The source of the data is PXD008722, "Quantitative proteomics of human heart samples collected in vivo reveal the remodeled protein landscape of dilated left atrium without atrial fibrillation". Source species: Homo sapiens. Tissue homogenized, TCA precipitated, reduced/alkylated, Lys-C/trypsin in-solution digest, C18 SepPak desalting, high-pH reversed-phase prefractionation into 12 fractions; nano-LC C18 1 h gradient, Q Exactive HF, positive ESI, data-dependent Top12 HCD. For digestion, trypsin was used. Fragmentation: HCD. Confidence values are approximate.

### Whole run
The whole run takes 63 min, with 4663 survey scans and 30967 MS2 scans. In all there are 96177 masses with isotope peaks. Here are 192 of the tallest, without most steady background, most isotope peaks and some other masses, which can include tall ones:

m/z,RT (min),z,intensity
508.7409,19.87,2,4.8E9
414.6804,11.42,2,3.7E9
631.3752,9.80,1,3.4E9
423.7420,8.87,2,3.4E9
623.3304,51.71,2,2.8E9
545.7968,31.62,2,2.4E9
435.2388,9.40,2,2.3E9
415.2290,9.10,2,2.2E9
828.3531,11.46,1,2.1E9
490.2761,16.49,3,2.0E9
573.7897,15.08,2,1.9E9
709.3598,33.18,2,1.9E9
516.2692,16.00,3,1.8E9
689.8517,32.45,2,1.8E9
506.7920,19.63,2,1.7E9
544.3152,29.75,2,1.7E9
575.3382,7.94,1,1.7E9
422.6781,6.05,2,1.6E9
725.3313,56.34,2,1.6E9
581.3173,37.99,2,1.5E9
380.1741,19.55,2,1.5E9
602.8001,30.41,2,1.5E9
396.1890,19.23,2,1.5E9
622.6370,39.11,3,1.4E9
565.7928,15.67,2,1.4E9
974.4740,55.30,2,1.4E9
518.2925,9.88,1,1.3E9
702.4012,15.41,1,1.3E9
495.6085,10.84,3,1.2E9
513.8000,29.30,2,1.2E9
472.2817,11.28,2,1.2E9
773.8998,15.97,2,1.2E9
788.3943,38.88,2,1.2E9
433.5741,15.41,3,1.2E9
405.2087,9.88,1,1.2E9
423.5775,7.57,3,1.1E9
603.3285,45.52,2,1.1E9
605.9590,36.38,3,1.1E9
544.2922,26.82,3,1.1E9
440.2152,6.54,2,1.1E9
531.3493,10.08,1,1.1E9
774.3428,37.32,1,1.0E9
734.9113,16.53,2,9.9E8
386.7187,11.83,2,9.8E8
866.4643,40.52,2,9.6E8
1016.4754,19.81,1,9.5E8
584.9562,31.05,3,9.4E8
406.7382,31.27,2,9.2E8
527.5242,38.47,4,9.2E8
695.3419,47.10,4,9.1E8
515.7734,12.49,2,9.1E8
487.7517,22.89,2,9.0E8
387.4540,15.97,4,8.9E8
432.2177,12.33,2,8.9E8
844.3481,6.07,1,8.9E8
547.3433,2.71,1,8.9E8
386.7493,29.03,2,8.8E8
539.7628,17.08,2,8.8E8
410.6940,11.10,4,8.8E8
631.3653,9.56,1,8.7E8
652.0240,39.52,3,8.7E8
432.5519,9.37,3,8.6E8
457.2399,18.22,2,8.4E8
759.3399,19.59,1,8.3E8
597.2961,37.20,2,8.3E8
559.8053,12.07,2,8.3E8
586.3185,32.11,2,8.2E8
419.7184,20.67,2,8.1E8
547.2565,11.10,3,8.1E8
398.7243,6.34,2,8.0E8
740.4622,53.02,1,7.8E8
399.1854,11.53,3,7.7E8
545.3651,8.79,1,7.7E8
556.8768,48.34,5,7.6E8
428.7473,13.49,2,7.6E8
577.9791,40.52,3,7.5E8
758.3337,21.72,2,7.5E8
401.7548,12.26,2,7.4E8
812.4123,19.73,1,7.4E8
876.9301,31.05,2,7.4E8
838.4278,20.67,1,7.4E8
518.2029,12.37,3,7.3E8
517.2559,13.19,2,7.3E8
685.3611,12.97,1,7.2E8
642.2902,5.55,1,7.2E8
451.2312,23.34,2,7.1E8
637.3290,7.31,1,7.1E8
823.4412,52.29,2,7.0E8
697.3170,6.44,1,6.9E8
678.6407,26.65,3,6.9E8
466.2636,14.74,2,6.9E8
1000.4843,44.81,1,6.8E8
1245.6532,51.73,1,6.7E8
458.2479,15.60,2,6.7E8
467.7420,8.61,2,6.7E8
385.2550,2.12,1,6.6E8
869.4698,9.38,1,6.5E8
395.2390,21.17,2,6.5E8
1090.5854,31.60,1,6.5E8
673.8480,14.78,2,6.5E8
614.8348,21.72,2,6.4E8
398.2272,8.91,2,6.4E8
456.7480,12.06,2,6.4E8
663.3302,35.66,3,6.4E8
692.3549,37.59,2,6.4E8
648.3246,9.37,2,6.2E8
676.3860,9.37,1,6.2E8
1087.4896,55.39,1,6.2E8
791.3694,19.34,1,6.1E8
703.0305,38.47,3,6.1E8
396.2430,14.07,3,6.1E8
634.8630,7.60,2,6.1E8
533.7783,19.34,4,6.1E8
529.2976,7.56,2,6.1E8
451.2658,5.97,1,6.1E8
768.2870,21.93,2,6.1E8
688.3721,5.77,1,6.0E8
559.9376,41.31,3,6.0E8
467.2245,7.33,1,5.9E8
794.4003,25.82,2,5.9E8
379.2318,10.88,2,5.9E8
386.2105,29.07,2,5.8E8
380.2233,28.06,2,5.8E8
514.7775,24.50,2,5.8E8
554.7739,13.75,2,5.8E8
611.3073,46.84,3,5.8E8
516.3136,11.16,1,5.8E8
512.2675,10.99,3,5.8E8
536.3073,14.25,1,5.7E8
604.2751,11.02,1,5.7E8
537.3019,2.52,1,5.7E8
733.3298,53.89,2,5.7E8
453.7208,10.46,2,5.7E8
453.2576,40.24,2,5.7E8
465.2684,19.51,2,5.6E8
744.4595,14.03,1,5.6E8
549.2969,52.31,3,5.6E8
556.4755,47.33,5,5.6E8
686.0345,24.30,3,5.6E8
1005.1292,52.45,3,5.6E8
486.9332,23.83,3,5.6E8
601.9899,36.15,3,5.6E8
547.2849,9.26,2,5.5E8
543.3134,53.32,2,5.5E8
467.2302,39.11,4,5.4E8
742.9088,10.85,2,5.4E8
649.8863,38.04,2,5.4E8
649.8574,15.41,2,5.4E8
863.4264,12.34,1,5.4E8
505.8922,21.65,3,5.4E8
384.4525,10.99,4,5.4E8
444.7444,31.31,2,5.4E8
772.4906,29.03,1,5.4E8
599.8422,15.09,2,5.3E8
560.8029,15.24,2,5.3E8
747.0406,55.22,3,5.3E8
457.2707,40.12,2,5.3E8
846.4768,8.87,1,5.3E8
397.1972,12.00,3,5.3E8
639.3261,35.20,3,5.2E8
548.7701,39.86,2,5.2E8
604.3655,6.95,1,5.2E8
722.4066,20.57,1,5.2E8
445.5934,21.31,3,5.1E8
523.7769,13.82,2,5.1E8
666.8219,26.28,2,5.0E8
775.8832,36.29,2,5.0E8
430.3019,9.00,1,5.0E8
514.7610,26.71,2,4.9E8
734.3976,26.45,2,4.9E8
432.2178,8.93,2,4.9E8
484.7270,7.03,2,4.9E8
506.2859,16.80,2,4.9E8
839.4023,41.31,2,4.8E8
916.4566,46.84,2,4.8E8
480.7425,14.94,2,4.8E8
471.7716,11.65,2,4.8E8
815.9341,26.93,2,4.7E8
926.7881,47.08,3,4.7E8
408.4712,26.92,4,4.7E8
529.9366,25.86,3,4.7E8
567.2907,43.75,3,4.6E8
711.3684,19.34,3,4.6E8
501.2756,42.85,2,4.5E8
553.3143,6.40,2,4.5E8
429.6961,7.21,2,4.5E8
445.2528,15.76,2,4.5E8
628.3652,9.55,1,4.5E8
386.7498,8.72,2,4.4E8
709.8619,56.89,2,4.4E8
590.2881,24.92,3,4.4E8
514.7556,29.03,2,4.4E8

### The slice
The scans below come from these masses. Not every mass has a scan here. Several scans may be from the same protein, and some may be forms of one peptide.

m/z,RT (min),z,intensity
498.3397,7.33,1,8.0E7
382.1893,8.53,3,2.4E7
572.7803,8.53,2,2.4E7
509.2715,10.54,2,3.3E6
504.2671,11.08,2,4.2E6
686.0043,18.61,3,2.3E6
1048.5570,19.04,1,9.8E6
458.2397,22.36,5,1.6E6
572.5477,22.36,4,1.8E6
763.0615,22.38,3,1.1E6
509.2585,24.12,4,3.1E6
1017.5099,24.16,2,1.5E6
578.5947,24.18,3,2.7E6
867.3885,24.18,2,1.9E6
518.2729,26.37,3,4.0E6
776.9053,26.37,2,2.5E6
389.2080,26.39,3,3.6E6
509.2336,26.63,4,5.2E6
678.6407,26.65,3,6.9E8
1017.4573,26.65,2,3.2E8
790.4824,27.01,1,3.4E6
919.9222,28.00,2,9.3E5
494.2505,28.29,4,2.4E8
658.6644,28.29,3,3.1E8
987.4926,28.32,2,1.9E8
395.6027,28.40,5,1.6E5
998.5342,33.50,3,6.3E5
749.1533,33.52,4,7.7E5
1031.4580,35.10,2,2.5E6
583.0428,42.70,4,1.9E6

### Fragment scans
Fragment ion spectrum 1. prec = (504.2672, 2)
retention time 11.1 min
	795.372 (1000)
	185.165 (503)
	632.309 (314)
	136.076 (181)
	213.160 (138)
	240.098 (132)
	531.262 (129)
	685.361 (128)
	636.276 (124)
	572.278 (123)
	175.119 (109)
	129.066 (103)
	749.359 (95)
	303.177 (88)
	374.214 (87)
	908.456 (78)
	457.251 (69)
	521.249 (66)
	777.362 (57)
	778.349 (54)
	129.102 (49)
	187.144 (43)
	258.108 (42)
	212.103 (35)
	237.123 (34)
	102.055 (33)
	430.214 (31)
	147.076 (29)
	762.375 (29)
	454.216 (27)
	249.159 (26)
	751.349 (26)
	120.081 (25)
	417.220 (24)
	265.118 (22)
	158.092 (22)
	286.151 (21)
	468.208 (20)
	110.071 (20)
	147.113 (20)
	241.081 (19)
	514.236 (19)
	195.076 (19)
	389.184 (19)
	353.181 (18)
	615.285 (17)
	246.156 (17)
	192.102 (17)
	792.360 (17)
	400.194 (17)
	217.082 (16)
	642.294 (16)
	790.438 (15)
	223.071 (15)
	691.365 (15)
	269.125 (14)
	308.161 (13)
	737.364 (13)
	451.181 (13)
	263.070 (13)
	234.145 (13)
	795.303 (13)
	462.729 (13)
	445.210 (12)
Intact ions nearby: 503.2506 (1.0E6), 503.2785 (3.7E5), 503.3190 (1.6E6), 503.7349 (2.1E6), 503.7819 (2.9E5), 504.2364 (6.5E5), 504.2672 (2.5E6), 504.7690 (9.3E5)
Fragment ions:
ion	m/z
y1	175.119
y2	303.177
y3	417.220
y4	531.262
y5	632.309
y6	795.372
y7	908.456
b2	213.160
y1-NH3	158.092
y2-NH3	286.151
y3-NH3	400.194
y4-NH3	514.236
y5-NH3	615.285
y6-H2O	777.362
y6-NH3	778.349
y6-H2O++	389.184
a2	185.165
YT-CO internal	237.123
YT internal	265.118
imm Y	136.076
Proposed peptides: {"VIYTNNQR": "secure, 99%"}
From: Plasmalemma vesicle-associated protein (PLVAP, Q9BX97)

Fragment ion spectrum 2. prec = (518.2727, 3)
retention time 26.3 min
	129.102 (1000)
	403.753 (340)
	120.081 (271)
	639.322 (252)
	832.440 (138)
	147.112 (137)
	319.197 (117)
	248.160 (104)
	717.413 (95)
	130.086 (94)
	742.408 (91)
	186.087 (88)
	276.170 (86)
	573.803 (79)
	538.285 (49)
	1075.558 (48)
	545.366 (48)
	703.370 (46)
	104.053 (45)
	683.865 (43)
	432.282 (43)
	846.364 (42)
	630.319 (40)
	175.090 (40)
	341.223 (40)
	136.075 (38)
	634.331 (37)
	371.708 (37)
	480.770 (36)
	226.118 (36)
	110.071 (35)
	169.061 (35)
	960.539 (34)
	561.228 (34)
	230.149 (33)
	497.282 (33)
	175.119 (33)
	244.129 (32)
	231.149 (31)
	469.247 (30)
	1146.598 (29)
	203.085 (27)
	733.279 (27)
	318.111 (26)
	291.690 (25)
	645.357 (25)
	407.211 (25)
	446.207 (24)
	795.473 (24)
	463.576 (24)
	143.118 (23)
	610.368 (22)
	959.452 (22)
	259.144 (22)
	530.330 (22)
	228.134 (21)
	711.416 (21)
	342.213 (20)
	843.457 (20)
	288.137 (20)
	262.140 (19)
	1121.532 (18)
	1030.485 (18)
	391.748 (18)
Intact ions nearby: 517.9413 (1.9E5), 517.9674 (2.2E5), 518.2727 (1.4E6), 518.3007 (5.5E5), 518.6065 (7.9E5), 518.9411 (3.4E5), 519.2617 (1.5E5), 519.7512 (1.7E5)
Fragment ions:
ion	m/z
y1	147.112
y2	248.160
y3	319.197
y4	432.282
y5	545.366
y7	717.413
y8	832.440
y9	960.539
y9++	480.770
y10	1075.558
y10++	538.285
y11	1146.598
y11++	573.803
y12++	639.322
y13++	703.370
y13+++	469.247
b2	276.170
b3	407.211
b10	1121.532
y1-H2O	129.102
y1-NH3	130.086
y2-H2O	230.149
y12-H2O++	630.319
b2-NH3	259.144
b5-H2O++	288.137
MA-CO internal	175.090
MA internal	203.085
DK internal	244.129
MAD internal	318.111
KMAD internal	446.207
imm M	104.053
imm F	120.081
Proposed peptides: {"FKMADKDGDLIATK": "secure, 99%"}
From: Calumenin (CALU, O43852)

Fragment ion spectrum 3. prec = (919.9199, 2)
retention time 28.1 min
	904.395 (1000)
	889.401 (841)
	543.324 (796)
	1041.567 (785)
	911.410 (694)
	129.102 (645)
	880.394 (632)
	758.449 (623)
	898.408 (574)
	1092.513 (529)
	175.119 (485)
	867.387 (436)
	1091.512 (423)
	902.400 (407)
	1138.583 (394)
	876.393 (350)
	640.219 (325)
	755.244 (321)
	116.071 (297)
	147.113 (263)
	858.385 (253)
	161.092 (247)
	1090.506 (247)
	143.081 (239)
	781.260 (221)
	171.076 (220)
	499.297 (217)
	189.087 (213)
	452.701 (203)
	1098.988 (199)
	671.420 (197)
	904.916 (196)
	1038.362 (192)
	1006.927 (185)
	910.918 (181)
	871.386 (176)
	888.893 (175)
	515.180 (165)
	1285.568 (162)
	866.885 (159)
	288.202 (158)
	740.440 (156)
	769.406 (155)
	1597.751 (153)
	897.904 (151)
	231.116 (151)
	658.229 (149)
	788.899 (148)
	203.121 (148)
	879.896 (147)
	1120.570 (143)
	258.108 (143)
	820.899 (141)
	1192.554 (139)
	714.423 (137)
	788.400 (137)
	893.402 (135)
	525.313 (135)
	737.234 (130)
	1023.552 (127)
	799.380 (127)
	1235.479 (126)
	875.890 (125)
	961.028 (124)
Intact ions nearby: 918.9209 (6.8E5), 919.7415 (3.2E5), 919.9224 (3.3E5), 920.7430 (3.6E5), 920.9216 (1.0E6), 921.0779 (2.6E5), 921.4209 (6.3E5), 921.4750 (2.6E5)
Fragment ions: none made
Proposed peptides: no reliable match

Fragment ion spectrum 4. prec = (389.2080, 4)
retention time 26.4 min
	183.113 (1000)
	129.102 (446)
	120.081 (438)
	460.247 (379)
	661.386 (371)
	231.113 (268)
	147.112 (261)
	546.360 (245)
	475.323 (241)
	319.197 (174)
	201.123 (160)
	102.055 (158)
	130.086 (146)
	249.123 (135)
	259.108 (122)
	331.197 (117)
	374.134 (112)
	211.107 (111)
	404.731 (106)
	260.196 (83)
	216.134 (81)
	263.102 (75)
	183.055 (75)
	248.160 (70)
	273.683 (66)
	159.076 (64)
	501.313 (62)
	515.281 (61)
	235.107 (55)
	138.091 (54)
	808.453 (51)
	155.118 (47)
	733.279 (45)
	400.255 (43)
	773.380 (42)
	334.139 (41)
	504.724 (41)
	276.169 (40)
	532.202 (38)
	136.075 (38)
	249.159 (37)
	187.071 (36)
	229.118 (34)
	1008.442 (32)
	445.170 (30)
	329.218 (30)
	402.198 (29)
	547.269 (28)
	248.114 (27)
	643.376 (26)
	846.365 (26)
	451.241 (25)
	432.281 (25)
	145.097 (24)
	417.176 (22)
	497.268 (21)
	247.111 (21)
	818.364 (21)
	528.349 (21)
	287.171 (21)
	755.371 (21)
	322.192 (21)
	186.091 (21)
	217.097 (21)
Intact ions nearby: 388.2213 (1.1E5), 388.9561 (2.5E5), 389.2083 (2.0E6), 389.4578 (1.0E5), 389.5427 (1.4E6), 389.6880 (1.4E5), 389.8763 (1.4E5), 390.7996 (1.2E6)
Fragment ions:
ion	m/z
y1	147.112
y2	248.160
y3	319.197
y4	432.281
b2	276.169
b9	1008.442
b9++	504.724
y1-H2O	129.102
y1-NH3	130.086
b4-NH3++	231.113
imm F	120.081
Proposed peptides: {"FKMADKDGDLIATK with an M+1 precursor": "probable, 90%"}
From: Calumenin (CALU, O43852)

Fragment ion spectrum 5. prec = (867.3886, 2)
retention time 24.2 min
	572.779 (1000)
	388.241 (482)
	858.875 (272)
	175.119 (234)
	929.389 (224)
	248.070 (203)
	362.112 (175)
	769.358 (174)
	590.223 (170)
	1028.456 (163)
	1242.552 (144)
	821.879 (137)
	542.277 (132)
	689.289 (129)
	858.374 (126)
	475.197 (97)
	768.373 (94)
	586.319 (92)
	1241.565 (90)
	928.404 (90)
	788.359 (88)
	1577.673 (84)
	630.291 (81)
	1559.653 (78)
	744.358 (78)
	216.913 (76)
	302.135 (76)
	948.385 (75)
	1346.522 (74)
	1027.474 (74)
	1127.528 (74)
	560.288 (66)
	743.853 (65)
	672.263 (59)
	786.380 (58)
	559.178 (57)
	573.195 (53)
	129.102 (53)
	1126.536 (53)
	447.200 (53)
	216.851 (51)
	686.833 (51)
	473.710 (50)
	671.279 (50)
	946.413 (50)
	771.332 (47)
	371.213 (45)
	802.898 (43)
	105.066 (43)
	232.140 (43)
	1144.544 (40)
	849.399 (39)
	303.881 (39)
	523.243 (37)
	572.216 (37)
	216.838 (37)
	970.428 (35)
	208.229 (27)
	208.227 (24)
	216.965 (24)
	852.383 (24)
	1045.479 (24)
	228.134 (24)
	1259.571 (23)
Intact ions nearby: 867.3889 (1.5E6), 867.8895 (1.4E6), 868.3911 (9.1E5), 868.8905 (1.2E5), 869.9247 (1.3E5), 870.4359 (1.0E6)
Fragment ions:
ion	m/z
y1	175.119
y3	388.241
y5	560.288
y7	786.380
y8	946.413
y8++	473.710
y9	1045.479
y9++	523.243
y10	1144.544
y10++	572.779
y11	1259.571
y11++	630.291
y12++	686.833
y13++	743.853
b2	248.070
b3	362.112
b4	475.197
b5	590.223
b6	689.289
b7	788.359
b8	948.385
b12	1346.522
b14	1559.653
y3-NH3	371.213
y5-H2O	542.277
y7-H2O	768.373
y7-NH3	769.358
y8-H2O	928.404
y8-NH3	929.389
y9-H2O	1027.474
y9-NH3	1028.456
y10-H2O	1126.536
y10-NH3	1127.528
y11-H2O	1241.565
y11-NH3	1242.552
b5-H2O	572.216
b5-NH3	573.195
b6-H2O	671.279
b6-NH3	672.263
b7-NH3	771.332
a4	447.200
p-H2O++	858.374
p-NH3++	858.875
NI internal	228.134
y13++ 13C	744.358
Proposed peptides: {"SC(+57.02)NIDVVC(+57.02)PEGDGRR": "secure, 99%"}
From: Protease 1 (P15636, Achromobacter lyticus), a common contaminant

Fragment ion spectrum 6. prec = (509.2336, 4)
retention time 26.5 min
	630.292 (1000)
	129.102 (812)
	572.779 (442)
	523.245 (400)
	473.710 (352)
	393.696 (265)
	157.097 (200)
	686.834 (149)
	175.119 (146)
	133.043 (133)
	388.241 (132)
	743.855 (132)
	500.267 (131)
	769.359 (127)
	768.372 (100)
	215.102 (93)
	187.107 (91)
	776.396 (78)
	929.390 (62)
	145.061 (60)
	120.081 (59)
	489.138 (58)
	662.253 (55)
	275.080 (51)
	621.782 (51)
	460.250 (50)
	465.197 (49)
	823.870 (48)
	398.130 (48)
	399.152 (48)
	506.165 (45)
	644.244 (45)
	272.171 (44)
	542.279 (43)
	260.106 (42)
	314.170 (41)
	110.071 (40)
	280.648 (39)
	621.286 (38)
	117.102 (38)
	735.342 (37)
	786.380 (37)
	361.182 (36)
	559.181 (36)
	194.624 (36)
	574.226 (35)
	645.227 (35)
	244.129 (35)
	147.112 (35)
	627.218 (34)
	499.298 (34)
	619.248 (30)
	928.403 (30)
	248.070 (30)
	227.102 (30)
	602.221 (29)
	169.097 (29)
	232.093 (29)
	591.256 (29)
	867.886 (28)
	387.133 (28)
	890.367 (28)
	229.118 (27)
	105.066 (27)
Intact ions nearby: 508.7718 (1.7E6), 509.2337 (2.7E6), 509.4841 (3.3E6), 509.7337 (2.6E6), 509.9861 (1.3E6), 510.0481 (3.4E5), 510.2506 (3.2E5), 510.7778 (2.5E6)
Relative to scan 5, this peptide measures about 300.14 Da heavier. Shared peaks include that scan's y3, y7, y8++, y9++, y10++, y11++, y12++ and y13++. Shifted by that mass: scan 5's b3 to 662.253 (b7 here), b5 to 890.367 (b9 here).
Fragment ions:
ion	m/z
y1	175.119
y3	388.241
y3++	194.624
y5++	280.648
y7	786.380
y7++	393.696
y8++	473.710
y9++	523.245
y10++	572.779
y11++	630.292
y12++	686.834
y13++	743.855
y14++	823.870
b2	157.097
b3	244.129
b7	662.253
b9	890.367
y5-H2O	542.279
y7-H2O	768.372
y7-NH3	769.359
y8-H2O	928.403
y8-NH3	929.390
y8-NH3++	465.197
y11-H2O++	621.286
y11-NH3++	621.782
y13-NH3++	735.342
b7-H2O	644.244
b7-NH3	645.227
a2	129.102
SG internal	145.061
VS-H2O internal	169.097
VS internal	187.107
DV internal	215.102
PE internal	227.102
ID internal	229.118
SGS internal	232.093
SC(+57.02) internal	248.070
VC(+57.02) internal	260.106
C(+57.02)N internal	275.080
DVV internal	314.170
C(+57.02)PE internal	387.133
PEGD internal	399.152
imm C(cam)	133.043
Proposed peptides: {"GVSGSC(+57.02)NIDVVC(+57.02)PEGDGRR": "secure, 99%"}
From: Protease 1 (P15636, Achromobacter lyticus), a common contaminant

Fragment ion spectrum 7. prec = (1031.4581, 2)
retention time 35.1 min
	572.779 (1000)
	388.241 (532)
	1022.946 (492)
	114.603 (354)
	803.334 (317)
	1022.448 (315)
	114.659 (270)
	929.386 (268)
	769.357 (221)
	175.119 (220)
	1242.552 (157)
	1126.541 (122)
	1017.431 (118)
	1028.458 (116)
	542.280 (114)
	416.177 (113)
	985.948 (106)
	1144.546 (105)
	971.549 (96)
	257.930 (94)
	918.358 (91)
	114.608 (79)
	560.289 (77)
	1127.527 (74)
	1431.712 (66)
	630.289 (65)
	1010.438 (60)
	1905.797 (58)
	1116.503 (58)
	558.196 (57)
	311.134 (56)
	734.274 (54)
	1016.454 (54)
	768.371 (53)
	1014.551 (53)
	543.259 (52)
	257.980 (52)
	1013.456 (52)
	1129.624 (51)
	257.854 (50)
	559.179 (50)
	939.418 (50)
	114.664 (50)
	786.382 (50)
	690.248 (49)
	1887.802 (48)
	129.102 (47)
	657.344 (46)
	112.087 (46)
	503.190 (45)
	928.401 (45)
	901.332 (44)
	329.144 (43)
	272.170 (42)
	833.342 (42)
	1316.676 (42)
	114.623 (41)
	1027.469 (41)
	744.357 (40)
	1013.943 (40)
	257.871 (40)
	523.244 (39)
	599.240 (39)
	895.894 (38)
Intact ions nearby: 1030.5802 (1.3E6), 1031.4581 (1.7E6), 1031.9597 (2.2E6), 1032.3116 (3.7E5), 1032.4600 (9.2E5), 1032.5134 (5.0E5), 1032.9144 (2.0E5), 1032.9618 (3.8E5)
Compared with scan 6, the neutral mass is about 28.00 Da heavier. Recurring here: that scan's y1, y3, y7, y9++, y10++ and y11++. Moved by the same mass: scan 6's b7 to 690.248, b9 to 918.358.
Fragment ions:
ion	m/z
y1	175.119
y3	388.241
y5	560.289
y7	786.382
y9++	523.244
y10	1144.546
y10++	572.779
y11++	630.289
y16++	895.894
y17++	939.418
b4	329.144
b5	416.177
b7	690.248
b8	803.334
b9	918.358
b10	1017.431
b11	1116.503
b18	1887.802
y5-H2O	542.280
y5-NH3	543.259
y7-H2O	768.371
y7-NH3	769.357
y8-H2O	928.401
y8-NH3	929.386
y9-H2O	1027.469
y9-NH3	1028.458
y10-H2O	1126.541
y10-NH3	1127.527
y11-NH3	1242.552
b4-H2O	311.134
b6-H2O	558.196
b9-NH3	901.332
p-H2O++	1022.448
p-NH3++	1022.946
C(+57.02)NID internal	503.190
imm R-NH3	112.087
Proposed peptides: {"(+27.99)-GVSGSC(+57.02)NIDVVC(+57.02)PEGDGRR": "favoured, 65%", "GVS(+27.99)GSC(+57.02)NIDVVC(+57.02)PEGDGRR": "outside chance, 15%"}
These differ only in where the modification sits.
From: Protease 1 (P15636, Achromobacter lyticus), a common contaminant, if the peptide is right

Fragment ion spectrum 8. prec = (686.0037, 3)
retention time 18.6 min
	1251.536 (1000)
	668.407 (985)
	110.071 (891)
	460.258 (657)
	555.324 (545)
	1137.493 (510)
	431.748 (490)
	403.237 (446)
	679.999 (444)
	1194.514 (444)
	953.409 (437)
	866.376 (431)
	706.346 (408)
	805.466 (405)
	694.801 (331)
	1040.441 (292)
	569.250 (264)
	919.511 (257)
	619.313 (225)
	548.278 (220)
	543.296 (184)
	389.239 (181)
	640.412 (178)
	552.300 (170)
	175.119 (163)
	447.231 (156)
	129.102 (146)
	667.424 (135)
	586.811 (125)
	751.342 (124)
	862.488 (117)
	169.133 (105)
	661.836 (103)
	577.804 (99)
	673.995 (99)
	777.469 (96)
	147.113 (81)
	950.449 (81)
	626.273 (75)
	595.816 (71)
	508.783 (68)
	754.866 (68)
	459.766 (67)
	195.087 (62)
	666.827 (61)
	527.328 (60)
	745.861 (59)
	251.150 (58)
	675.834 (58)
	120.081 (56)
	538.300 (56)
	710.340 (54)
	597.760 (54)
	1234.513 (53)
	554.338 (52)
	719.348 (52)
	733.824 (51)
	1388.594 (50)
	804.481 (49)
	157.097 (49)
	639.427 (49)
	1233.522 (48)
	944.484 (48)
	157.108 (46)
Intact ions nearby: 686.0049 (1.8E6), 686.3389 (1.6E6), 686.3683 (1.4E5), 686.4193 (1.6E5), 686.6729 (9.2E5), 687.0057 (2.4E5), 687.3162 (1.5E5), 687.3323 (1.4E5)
Fragment ions:
ion	m/z
y1	175.119
y4	447.231
y5	548.278
y6	619.313
y7	706.346
y8	866.376
y9	953.409
y10	1040.441
y11	1137.493
y11++	569.250
y12	1194.514
y12++	597.760
y13	1251.536
y13++	626.273
y14	1388.594
y14++	694.801
y15++	751.342
y19++	950.449
b5	555.324
b6	668.407
b7	805.466
b7++	403.237
b8	862.488
b8++	431.748
b9	919.511
b9++	460.258
b10++	508.783
b11++	552.300
b12++	595.816
b13++	675.834
b14++	719.348
b15++	754.866
y1-H2O	157.108
y13-H2O	1233.522
y13-NH3	1234.513
b2-NH3++	120.081
b5-NH3	538.300
b11-H2O++	543.296
b12-H2O++	586.811
b13-H2O++	666.827
b14-H2O++	710.340
b15-H2O++	745.861
a5	527.328
a6	640.412
a7	777.469
p-H2O+++	679.999
HG internal	195.087
LH internal	251.150
imm H	110.071
Proposed peptides: {"RVLGQ(+0.98)LHGGPSSC(+57.02)SATGTNR": "probable, 95%"}
From: Protease 1 (P15636, Achromobacter lyticus), a common contaminant

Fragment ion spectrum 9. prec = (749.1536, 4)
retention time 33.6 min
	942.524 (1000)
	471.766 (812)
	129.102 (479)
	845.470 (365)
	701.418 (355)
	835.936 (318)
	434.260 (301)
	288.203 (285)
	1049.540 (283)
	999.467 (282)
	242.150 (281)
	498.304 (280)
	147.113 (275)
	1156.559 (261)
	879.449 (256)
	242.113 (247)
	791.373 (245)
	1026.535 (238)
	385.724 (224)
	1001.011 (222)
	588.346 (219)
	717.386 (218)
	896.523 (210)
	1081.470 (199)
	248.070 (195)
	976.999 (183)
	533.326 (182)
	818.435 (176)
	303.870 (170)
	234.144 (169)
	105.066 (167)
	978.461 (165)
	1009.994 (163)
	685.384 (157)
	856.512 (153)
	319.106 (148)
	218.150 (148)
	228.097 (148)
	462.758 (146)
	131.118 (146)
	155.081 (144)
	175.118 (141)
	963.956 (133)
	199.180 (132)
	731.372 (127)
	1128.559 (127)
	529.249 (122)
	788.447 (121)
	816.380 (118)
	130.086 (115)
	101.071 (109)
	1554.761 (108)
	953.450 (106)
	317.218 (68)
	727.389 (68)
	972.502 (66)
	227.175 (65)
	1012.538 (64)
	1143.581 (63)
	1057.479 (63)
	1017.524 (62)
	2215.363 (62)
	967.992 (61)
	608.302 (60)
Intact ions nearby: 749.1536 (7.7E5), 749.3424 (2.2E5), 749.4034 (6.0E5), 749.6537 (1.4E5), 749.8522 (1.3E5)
Fragment ions:
ion	m/z
y1	147.113
y2	218.150
y3	317.218
y7	701.418
y8	788.447
y9	845.470
y10	942.524
y10++	471.766
y17++	835.936
y18++	879.449
y20++	972.502
y21++	1001.011
y22++	1049.540
y24++	1143.581
b2	242.150
b4	498.304
b8	896.523
b19++	976.999
b20++	1026.535
y1-H2O	129.102
y1-NH3	130.086
y8-H2O++	385.724
y10-H2O++	462.758
b19-H2O++	967.992
b20-H2O++	1017.524
PG internal	155.081
SPG internal	242.113
imm Q	101.071
Proposed peptides: {"LQKQPLTSPGSVSPSRDSSVPGSPSSIVAK": "secure, 99%"}
From: Dematin (DMTN, Q08495)

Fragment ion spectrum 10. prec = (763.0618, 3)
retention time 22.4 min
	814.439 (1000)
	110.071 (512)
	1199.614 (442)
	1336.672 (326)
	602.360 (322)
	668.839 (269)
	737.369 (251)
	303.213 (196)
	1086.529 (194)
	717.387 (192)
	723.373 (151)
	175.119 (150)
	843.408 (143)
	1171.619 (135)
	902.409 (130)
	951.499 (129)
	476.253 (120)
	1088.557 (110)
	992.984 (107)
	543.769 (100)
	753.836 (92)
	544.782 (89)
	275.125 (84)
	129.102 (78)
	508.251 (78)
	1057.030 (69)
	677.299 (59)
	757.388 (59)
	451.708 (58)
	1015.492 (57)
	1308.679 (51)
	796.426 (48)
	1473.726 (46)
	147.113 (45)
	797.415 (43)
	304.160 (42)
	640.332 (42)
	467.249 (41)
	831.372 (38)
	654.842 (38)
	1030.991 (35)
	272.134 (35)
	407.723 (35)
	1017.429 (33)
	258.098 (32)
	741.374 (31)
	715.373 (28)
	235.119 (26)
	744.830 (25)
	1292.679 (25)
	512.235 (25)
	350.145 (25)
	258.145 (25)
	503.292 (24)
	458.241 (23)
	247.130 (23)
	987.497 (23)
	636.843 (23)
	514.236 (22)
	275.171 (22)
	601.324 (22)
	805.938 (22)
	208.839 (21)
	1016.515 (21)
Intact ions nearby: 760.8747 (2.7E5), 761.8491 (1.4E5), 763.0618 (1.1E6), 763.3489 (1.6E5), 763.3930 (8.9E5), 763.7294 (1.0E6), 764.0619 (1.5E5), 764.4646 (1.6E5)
Fragment ions:
ion	m/z
y1	175.119
y2	303.213
y4	503.292
y5	602.360
y6	717.387
y7	814.439
y7++	407.723
y8	951.499
y8++	476.253
y9	1088.557
y9++	544.782
y10++	601.324
y11++	636.843
y15++	805.938
b2	272.134
b4	514.236
b5	677.299
b7	831.372
b8	902.409
b8++	451.708
b9	1015.492
b9++	508.251
b10	1086.529
b10++	543.769
b11	1199.614
b12	1336.672
b12++	668.839
b13	1473.726
b13++	737.369
b15++	843.408
b18++	992.984
b19++	1057.030
y7-H2O	796.426
y7-NH3	797.415
y8-H2O++	467.249
a9	987.497
a11	1171.619
a12	1308.679
p-NH3+++	757.388
HP internal	235.119
HH-CO internal	247.130
EK internal	258.145
HH internal	275.125
HPN(+0.98) internal	350.145
PN(+0.98)VAE internal	512.235
PN(+0.98)VAEK internal	640.332
imm H	110.071
Proposed peptides: {"RDQNYPGAIAIHHPN(+0.98)VAEKR": "secure, 99%"}
From: Protease 1 (P15636, Achromobacter lyticus), a common contaminant

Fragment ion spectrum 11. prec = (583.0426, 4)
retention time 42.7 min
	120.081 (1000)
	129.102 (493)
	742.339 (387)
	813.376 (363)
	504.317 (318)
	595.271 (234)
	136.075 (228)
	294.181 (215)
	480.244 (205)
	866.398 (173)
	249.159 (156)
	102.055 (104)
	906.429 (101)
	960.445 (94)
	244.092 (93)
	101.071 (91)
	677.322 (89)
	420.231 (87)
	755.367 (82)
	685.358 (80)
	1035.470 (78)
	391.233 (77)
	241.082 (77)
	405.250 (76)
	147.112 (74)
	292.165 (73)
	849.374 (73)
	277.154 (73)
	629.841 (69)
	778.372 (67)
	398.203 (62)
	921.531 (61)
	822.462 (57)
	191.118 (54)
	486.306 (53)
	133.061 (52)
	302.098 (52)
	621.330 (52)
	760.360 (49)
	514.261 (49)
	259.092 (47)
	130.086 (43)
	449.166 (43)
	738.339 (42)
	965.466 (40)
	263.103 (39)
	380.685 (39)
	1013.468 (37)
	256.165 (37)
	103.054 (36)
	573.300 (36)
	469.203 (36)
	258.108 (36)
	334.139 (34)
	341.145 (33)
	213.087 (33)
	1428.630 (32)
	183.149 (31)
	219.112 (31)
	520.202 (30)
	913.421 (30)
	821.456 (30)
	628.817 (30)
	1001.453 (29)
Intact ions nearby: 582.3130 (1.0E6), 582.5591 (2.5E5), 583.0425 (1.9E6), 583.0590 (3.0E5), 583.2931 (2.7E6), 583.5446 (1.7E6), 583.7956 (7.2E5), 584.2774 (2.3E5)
Fragment ions:
ion	m/z
y1	147.112
y2	294.181
y4	480.244
y5	595.271
y6	742.339
y7	813.376
y8	960.445
y12	1428.630
y16++	913.421
b2	277.154
b3	405.250
b4	504.317
b11++	621.330
b12++	685.358
y1-H2O	129.102
y1-NH3	130.086
b4-H2O	486.306
a2	249.159
FA-CO internal	191.118
PD internal	213.087
FA internal	219.112
EN internal	244.092
FN(+0.98) internal	263.103
YK internal	292.165
N(+0.98)GE internal	302.098
AFN(+0.98) internal	334.139
PEN internal	341.145
YKV internal	391.233
PDGK internal	398.203
FN(+0.98)GE internal	449.166
PENQ internal	469.203
imm Q	101.071
imm E	102.055
imm F	120.081
imm Y	136.075
Proposed peptides: {"LYKVPDGKPENQFAFN(+0.98)GEFK": "secure, 99%"}
From: Inorganic pyrophosphatase 2, mitochondrial (PPA2, Q9H2U2)

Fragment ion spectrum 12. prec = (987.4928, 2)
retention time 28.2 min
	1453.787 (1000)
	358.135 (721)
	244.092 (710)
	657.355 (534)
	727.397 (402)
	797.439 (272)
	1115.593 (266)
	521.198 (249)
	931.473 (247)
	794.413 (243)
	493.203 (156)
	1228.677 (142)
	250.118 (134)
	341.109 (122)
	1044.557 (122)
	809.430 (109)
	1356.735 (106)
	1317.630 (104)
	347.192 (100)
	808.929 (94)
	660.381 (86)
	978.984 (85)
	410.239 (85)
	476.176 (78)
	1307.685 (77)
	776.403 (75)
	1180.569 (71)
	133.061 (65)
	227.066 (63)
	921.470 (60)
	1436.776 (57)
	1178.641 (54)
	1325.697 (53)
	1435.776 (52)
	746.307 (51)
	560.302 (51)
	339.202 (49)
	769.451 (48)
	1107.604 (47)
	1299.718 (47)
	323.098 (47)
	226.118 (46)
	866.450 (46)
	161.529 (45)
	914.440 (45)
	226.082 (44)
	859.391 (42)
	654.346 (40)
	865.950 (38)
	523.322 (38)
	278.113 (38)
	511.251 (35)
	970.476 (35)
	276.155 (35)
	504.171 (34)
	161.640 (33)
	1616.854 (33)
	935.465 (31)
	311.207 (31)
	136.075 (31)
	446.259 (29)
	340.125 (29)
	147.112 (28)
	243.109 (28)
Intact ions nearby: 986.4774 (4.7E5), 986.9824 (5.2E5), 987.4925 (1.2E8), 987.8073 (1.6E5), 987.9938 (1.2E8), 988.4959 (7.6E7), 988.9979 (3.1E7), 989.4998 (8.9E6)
Fragment ions:
ion	m/z
y1	147.112
y2	276.155
y3	347.192
y4	446.259
y5	560.302
y6	657.355
y7	794.413
y8	931.473
y9	1044.557
y10	1115.593
y11	1228.677
y12	1299.718
y13	1356.735
y14	1453.787
y14++	727.397
y15	1616.854
y15++	808.929
y16++	865.950
b2	244.092
b3	358.135
b4	521.198
b7	746.307
b8	859.391
b11	1180.569
b12	1317.630
b17++	914.440
y7-H2O	776.403
y14-H2O	1435.776
y17-NH3++	921.470
b2-H2O	226.082
b2-NH3	227.066
b3-H2O	340.125
b3-NH3	341.109
b4-NH3	504.171
a4	493.203
p-NH3++	978.984
PGA internal	226.118
QN internal	243.109
NY-CO internal	250.118
NY internal	278.113
PGAI internal	339.202
PGAIA internal	410.239
PNVAE internal	511.251
PGAIAI internal	523.322
imm Y	136.075
y15++ 13C	809.430
y16++ 13C	866.450
y14-H2O 13C	1436.776
Proposed peptides: {"DQNYPGAIAIHHPNVAEK": "secure, 99%"}
From: Protease 1 (P15636, Achromobacter lyticus), a common contaminant

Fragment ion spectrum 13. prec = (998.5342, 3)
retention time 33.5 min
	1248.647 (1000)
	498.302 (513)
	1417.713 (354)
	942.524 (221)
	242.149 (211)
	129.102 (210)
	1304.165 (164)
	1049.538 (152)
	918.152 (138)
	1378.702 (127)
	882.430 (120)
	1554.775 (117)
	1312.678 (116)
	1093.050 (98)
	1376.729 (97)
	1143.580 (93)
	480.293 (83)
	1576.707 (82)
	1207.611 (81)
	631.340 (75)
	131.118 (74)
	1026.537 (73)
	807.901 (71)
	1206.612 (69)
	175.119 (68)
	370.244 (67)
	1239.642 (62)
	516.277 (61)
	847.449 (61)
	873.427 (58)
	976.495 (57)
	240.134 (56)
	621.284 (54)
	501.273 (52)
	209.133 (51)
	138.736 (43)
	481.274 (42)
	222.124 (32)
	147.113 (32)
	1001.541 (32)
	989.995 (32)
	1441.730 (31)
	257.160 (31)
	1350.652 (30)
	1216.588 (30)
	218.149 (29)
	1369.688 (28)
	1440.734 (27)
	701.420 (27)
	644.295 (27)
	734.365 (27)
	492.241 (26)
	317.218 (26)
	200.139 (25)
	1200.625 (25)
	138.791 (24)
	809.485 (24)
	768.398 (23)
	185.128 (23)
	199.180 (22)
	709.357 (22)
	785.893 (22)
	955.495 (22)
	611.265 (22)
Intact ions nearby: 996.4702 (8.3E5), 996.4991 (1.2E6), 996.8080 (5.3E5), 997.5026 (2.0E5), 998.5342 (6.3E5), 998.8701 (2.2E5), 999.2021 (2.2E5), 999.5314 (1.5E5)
Same neutral mass as scan 9, in a different charge state and at about the same time. Shared peaks include scan 9's b20++, y1, y2, y3, y7, y10, y22++ and y24++.
Fragment ions:
ion	m/z
y1	147.113
y2	218.149
y3	317.218
y7	701.420
y10	942.524
y22++	1049.538
y23++	1093.050
y24++	1143.580
y26++	1248.647
y27++	1312.678
y28++	1376.729
y28+++	918.152
b2	242.149
b3	370.244
b4	498.302
b7	809.485
b20++	1026.537
y1-H2O	129.102
y2-H2O	200.139
y26-H2O++	1239.642
y27-NH3++	1304.165
b4-H2O	480.293
b4-NH3	481.274
QK internal	257.160
Proposed peptides: {"LQKQPLTSPGSVSPSRDSSVPGSPSSIVAK": "probable, 90%"}
From: Dematin (DMTN, Q08495)

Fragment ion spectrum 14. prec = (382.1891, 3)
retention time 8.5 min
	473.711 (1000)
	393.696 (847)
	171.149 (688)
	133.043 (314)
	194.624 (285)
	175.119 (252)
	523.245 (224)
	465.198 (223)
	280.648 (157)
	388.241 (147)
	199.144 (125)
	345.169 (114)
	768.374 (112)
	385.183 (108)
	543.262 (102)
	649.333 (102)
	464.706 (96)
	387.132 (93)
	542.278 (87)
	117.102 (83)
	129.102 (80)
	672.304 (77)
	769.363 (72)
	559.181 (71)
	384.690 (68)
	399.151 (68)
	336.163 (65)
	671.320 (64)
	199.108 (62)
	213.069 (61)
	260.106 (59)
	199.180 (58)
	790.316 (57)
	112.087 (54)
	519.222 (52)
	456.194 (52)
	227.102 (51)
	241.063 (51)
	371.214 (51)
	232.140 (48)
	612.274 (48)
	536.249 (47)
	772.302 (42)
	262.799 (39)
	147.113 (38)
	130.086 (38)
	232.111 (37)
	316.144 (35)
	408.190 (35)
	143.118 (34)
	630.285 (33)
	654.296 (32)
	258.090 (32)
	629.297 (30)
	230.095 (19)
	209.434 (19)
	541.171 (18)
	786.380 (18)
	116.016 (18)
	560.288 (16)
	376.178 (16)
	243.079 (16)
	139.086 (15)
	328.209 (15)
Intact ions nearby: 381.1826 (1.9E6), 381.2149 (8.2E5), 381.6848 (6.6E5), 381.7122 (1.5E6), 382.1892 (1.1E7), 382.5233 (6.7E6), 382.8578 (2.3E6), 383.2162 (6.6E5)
Relative to scan 5, this peptide measures about 589.22 Da lighter. Recurring here: scan 5's y1, y3, y5, y7, y8++ and y9++. Shifted by that mass: scan 5's b7 to 199.144 (b2 here).
Fragment ions:
ion	m/z
y1	175.119
y3	388.241
y3++	194.624
y5	560.288
y5++	280.648
y6++	345.169
y7	786.380
y7++	393.696
y7+++	262.799
y8++	473.711
y8+++	316.144
y9++	523.245
b2	199.144
y3-NH3	371.214
y5-H2O	542.278
y5-NH3	543.262
y6-H2O	671.320
y6-NH3	672.304
y6-H2O++	336.163
y7-H2O	768.374
y7-NH3	769.363
y7-H2O++	384.690
y7-NH3++	385.183
y8-H2O++	464.706
y8-NH3++	465.198
a2	171.149
PE-CO internal	199.108
PE internal	227.102
C(+57.02)P-CO internal	230.095
VC(+57.02)-CO internal	232.111
C(+57.02)P internal	258.090
VC(+57.02) internal	260.106
C(+57.02)PE internal	387.132
PEGD internal	399.151
PEGDGR internal	612.274
imm R-NH3	112.087
imm C(cam)	133.043
Proposed peptides: {"VVC(+57.02)PEGDGRR": "secure, 99%"}
From: Protease 1 (P15636, Achromobacter lyticus), a common contaminant

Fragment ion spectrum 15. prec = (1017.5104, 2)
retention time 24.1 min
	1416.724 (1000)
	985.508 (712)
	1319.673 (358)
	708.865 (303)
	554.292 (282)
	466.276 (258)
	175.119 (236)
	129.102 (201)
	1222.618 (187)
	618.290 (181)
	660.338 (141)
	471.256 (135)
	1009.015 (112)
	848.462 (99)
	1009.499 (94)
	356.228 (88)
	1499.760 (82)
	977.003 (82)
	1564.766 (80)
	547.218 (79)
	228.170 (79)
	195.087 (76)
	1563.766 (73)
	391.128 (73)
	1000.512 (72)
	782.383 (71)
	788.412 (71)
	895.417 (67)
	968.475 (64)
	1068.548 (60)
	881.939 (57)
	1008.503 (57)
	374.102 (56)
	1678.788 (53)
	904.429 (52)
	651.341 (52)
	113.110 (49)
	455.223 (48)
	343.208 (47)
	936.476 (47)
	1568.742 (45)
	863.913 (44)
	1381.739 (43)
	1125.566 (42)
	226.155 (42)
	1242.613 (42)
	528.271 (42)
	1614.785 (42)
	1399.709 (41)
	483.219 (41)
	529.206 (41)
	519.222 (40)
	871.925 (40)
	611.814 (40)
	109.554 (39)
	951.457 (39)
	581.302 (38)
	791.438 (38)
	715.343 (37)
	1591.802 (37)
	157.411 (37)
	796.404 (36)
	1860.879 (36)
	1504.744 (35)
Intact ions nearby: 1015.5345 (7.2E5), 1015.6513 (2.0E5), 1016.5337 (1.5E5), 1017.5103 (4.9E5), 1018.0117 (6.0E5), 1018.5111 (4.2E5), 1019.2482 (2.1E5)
Fragment ions:
ion	m/z
y1	175.119
y3	466.276
y4	581.302
y6	791.438
y7	848.462
y9	1068.548
y10	1125.566
y11	1222.618
y11++	611.814
y12	1319.673
y12++	660.338
y13	1416.724
y13++	708.865
y14	1563.766
y14++	782.383
y15	1678.788
b2	228.170
b3	356.228
b4	471.256
b5	618.290
b6	715.343
b15	1568.742
y13-NH3	1399.709
y14-CH4SO	1499.760
y15-CH4SO	1614.785
y16-NH3++	895.417
b5-CH4SO	554.292
b6-CH4SO	651.341
b15-CH4SO	1504.744
p-CH4SO++	985.508
p-H2O++	1008.503
QDM(+15.99) internal	391.128
KQDM(+15.99) internal	519.222
y14 13C	1564.766
Proposed peptides: {"VKQDM(+15.99)PPPGGYGPIDYKR": "secure, 99%"}
From: NADH dehydrogenase [ubiquinone] 1 alpha subcomplex subunit 13 (NDUFA13, Q9P0J0)

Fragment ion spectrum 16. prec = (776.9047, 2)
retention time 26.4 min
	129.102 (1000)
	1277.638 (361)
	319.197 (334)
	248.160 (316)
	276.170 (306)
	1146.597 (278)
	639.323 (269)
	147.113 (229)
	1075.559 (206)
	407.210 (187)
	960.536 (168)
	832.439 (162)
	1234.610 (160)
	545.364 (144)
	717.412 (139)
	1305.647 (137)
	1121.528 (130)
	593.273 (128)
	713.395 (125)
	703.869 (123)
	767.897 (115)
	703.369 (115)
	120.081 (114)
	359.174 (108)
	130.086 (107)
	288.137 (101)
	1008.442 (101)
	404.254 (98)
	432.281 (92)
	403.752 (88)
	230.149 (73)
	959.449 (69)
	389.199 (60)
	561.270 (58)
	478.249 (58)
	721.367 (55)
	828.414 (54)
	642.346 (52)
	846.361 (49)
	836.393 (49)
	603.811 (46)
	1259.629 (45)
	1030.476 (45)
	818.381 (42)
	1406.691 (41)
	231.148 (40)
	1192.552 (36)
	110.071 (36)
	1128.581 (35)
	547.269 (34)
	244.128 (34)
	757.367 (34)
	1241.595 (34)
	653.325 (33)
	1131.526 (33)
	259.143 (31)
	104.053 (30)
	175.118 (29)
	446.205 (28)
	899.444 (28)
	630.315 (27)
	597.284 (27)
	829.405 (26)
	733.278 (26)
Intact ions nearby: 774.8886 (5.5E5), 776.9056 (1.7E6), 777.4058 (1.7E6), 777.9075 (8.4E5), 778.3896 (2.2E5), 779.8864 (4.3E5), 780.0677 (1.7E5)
The same neutral mass as scan 2, at another charge and at about the same time. Recurring here: that scan's y5, y7, y8, y9, y10, y11, y12++ and y13++.
Fragment ions:
ion	m/z
y1	147.113
y2	248.160
y3	319.197
y4	432.281
y5	545.364
y7	717.412
y8	832.439
y9	960.536
y10	1075.559
y11	1146.597
y12	1277.638
y12++	639.323
y13++	703.369
b2	276.170
b3	407.210
b4	478.249
b5	593.273
b6	721.367
b7	836.393
b9	1008.442
b10	1121.528
b10++	561.270
b11	1234.610
b12	1305.647
b12++	653.325
b13	1406.691
y1-H2O	129.102
y1-NH3	130.086
y2-H2O	230.149
y11-H2O	1128.581
y12-H2O	1259.629
y12-H2O++	630.315
b2-NH3	259.143
b3-H2O	389.199
b7-H2O	818.381
p-H2O++	767.897
DK internal	244.128
KMAD internal	446.205
imm M	104.053
imm F	120.081
y13++ 13C	703.869
Proposed peptides: {"FKMADKDGDLIATK": "secure, 99%"}
From: Calumenin (CALU, O43852)

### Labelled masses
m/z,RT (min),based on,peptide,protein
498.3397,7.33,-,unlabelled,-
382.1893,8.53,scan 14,VVC(+57.02)PEGDGRR,"Protease 1 (P15636) of Achromobacter lyticus, a contaminant"
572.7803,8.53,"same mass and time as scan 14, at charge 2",VVC(+57.02)PEGDGRR,"Protease 1 (P15636) of Achromobacter lyticus, a contaminant"
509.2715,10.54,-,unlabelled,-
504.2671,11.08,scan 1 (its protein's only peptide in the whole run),VIYTNNQR,PLVAP (rests on one peptide)
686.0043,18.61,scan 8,RVLGQ(+0.98)LHGGPSSC(+57.02)SATGTNR,"Protease 1 (P15636) of Achromobacter lyticus, a contaminant"
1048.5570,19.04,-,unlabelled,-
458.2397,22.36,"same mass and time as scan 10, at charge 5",RDQNYPGAIAIHHPN(+0.98)VAEKR,"Protease 1 (P15636) of Achromobacter lyticus, a contaminant"
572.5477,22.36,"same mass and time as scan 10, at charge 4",RDQNYPGAIAIHHPN(+0.98)VAEKR,"Protease 1 (P15636) of Achromobacter lyticus, a contaminant"
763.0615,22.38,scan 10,RDQNYPGAIAIHHPN(+0.98)VAEKR,"Protease 1 (P15636) of Achromobacter lyticus, a contaminant"
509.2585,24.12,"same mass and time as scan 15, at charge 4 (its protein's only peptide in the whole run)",VKQDM(+15.99)PPPGGYGPIDYKR,NDUFA13 (rests on one peptide)
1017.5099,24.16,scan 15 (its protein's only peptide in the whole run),VKQDM(+15.99)PPPGGYGPIDYKR,NDUFA13 (rests on one peptide)
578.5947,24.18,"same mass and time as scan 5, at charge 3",SC(+57.02)NIDVVC(+57.02)PEGDGRR,"Protease 1 (P15636) of Achromobacter lyticus, a contaminant"
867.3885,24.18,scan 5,SC(+57.02)NIDVVC(+57.02)PEGDGRR,"Protease 1 (P15636) of Achromobacter lyticus, a contaminant"
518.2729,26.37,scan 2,FKMADKDGDLIATK,CALU
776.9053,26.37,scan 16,FKMADKDGDLIATK,CALU
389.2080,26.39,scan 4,FKMADKDGDLIATK with an M+1 precursor,CALU
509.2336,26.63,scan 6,GVSGSC(+57.02)NIDVVC(+57.02)PEGDGRR,"Protease 1 (P15636) of Achromobacter lyticus, a contaminant"
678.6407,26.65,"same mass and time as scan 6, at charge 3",GVSGSC(+57.02)NIDVVC(+57.02)PEGDGRR,"Protease 1 (P15636) of Achromobacter lyticus, a contaminant"
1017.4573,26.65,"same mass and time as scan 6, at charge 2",GVSGSC(+57.02)NIDVVC(+57.02)PEGDGRR,"Protease 1 (P15636) of Achromobacter lyticus, a contaminant"
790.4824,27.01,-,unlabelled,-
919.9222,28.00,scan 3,unlabelled,-
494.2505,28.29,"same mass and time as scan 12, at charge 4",DQNYPGAIAIHHPNVAEK,"Protease 1 (P15636) of Achromobacter lyticus, a contaminant"
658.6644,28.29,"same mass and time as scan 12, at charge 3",DQNYPGAIAIHHPNVAEK,"Protease 1 (P15636) of Achromobacter lyticus, a contaminant"
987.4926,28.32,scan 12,DQNYPGAIAIHHPNVAEK,"Protease 1 (P15636) of Achromobacter lyticus, a contaminant"
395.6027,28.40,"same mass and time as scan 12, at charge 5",DQNYPGAIAIHHPNVAEK,"Protease 1 (P15636) of Achromobacter lyticus, a contaminant"
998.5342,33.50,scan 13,LQKQPLTSPGSVSPSRDSSVPGSPSSIVAK,DMTN
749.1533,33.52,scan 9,LQKQPLTSPGSVSPSRDSSVPGSPSSIVAK,DMTN
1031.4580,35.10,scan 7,(+27.99)-GVSGSC(+57.02)NIDVVC(+57.02)PEGDGRR (uncertain),"Protease 1 (P15636) of Achromobacter lyticus, a contaminant, if the peptide is right"
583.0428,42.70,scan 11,LYKVPDGKPENQFAFN(+0.98)GEFK,PPA2

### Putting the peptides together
- Scans 5, 6, 8, 10, 12 and 14: 6 peptides of Protease 1 (P15636, Achromobacter lyticus), a common contaminant. These scans cover residues 206-224, 342-361 and 409-428 of its 653 residues. Scan 7 may belong here too.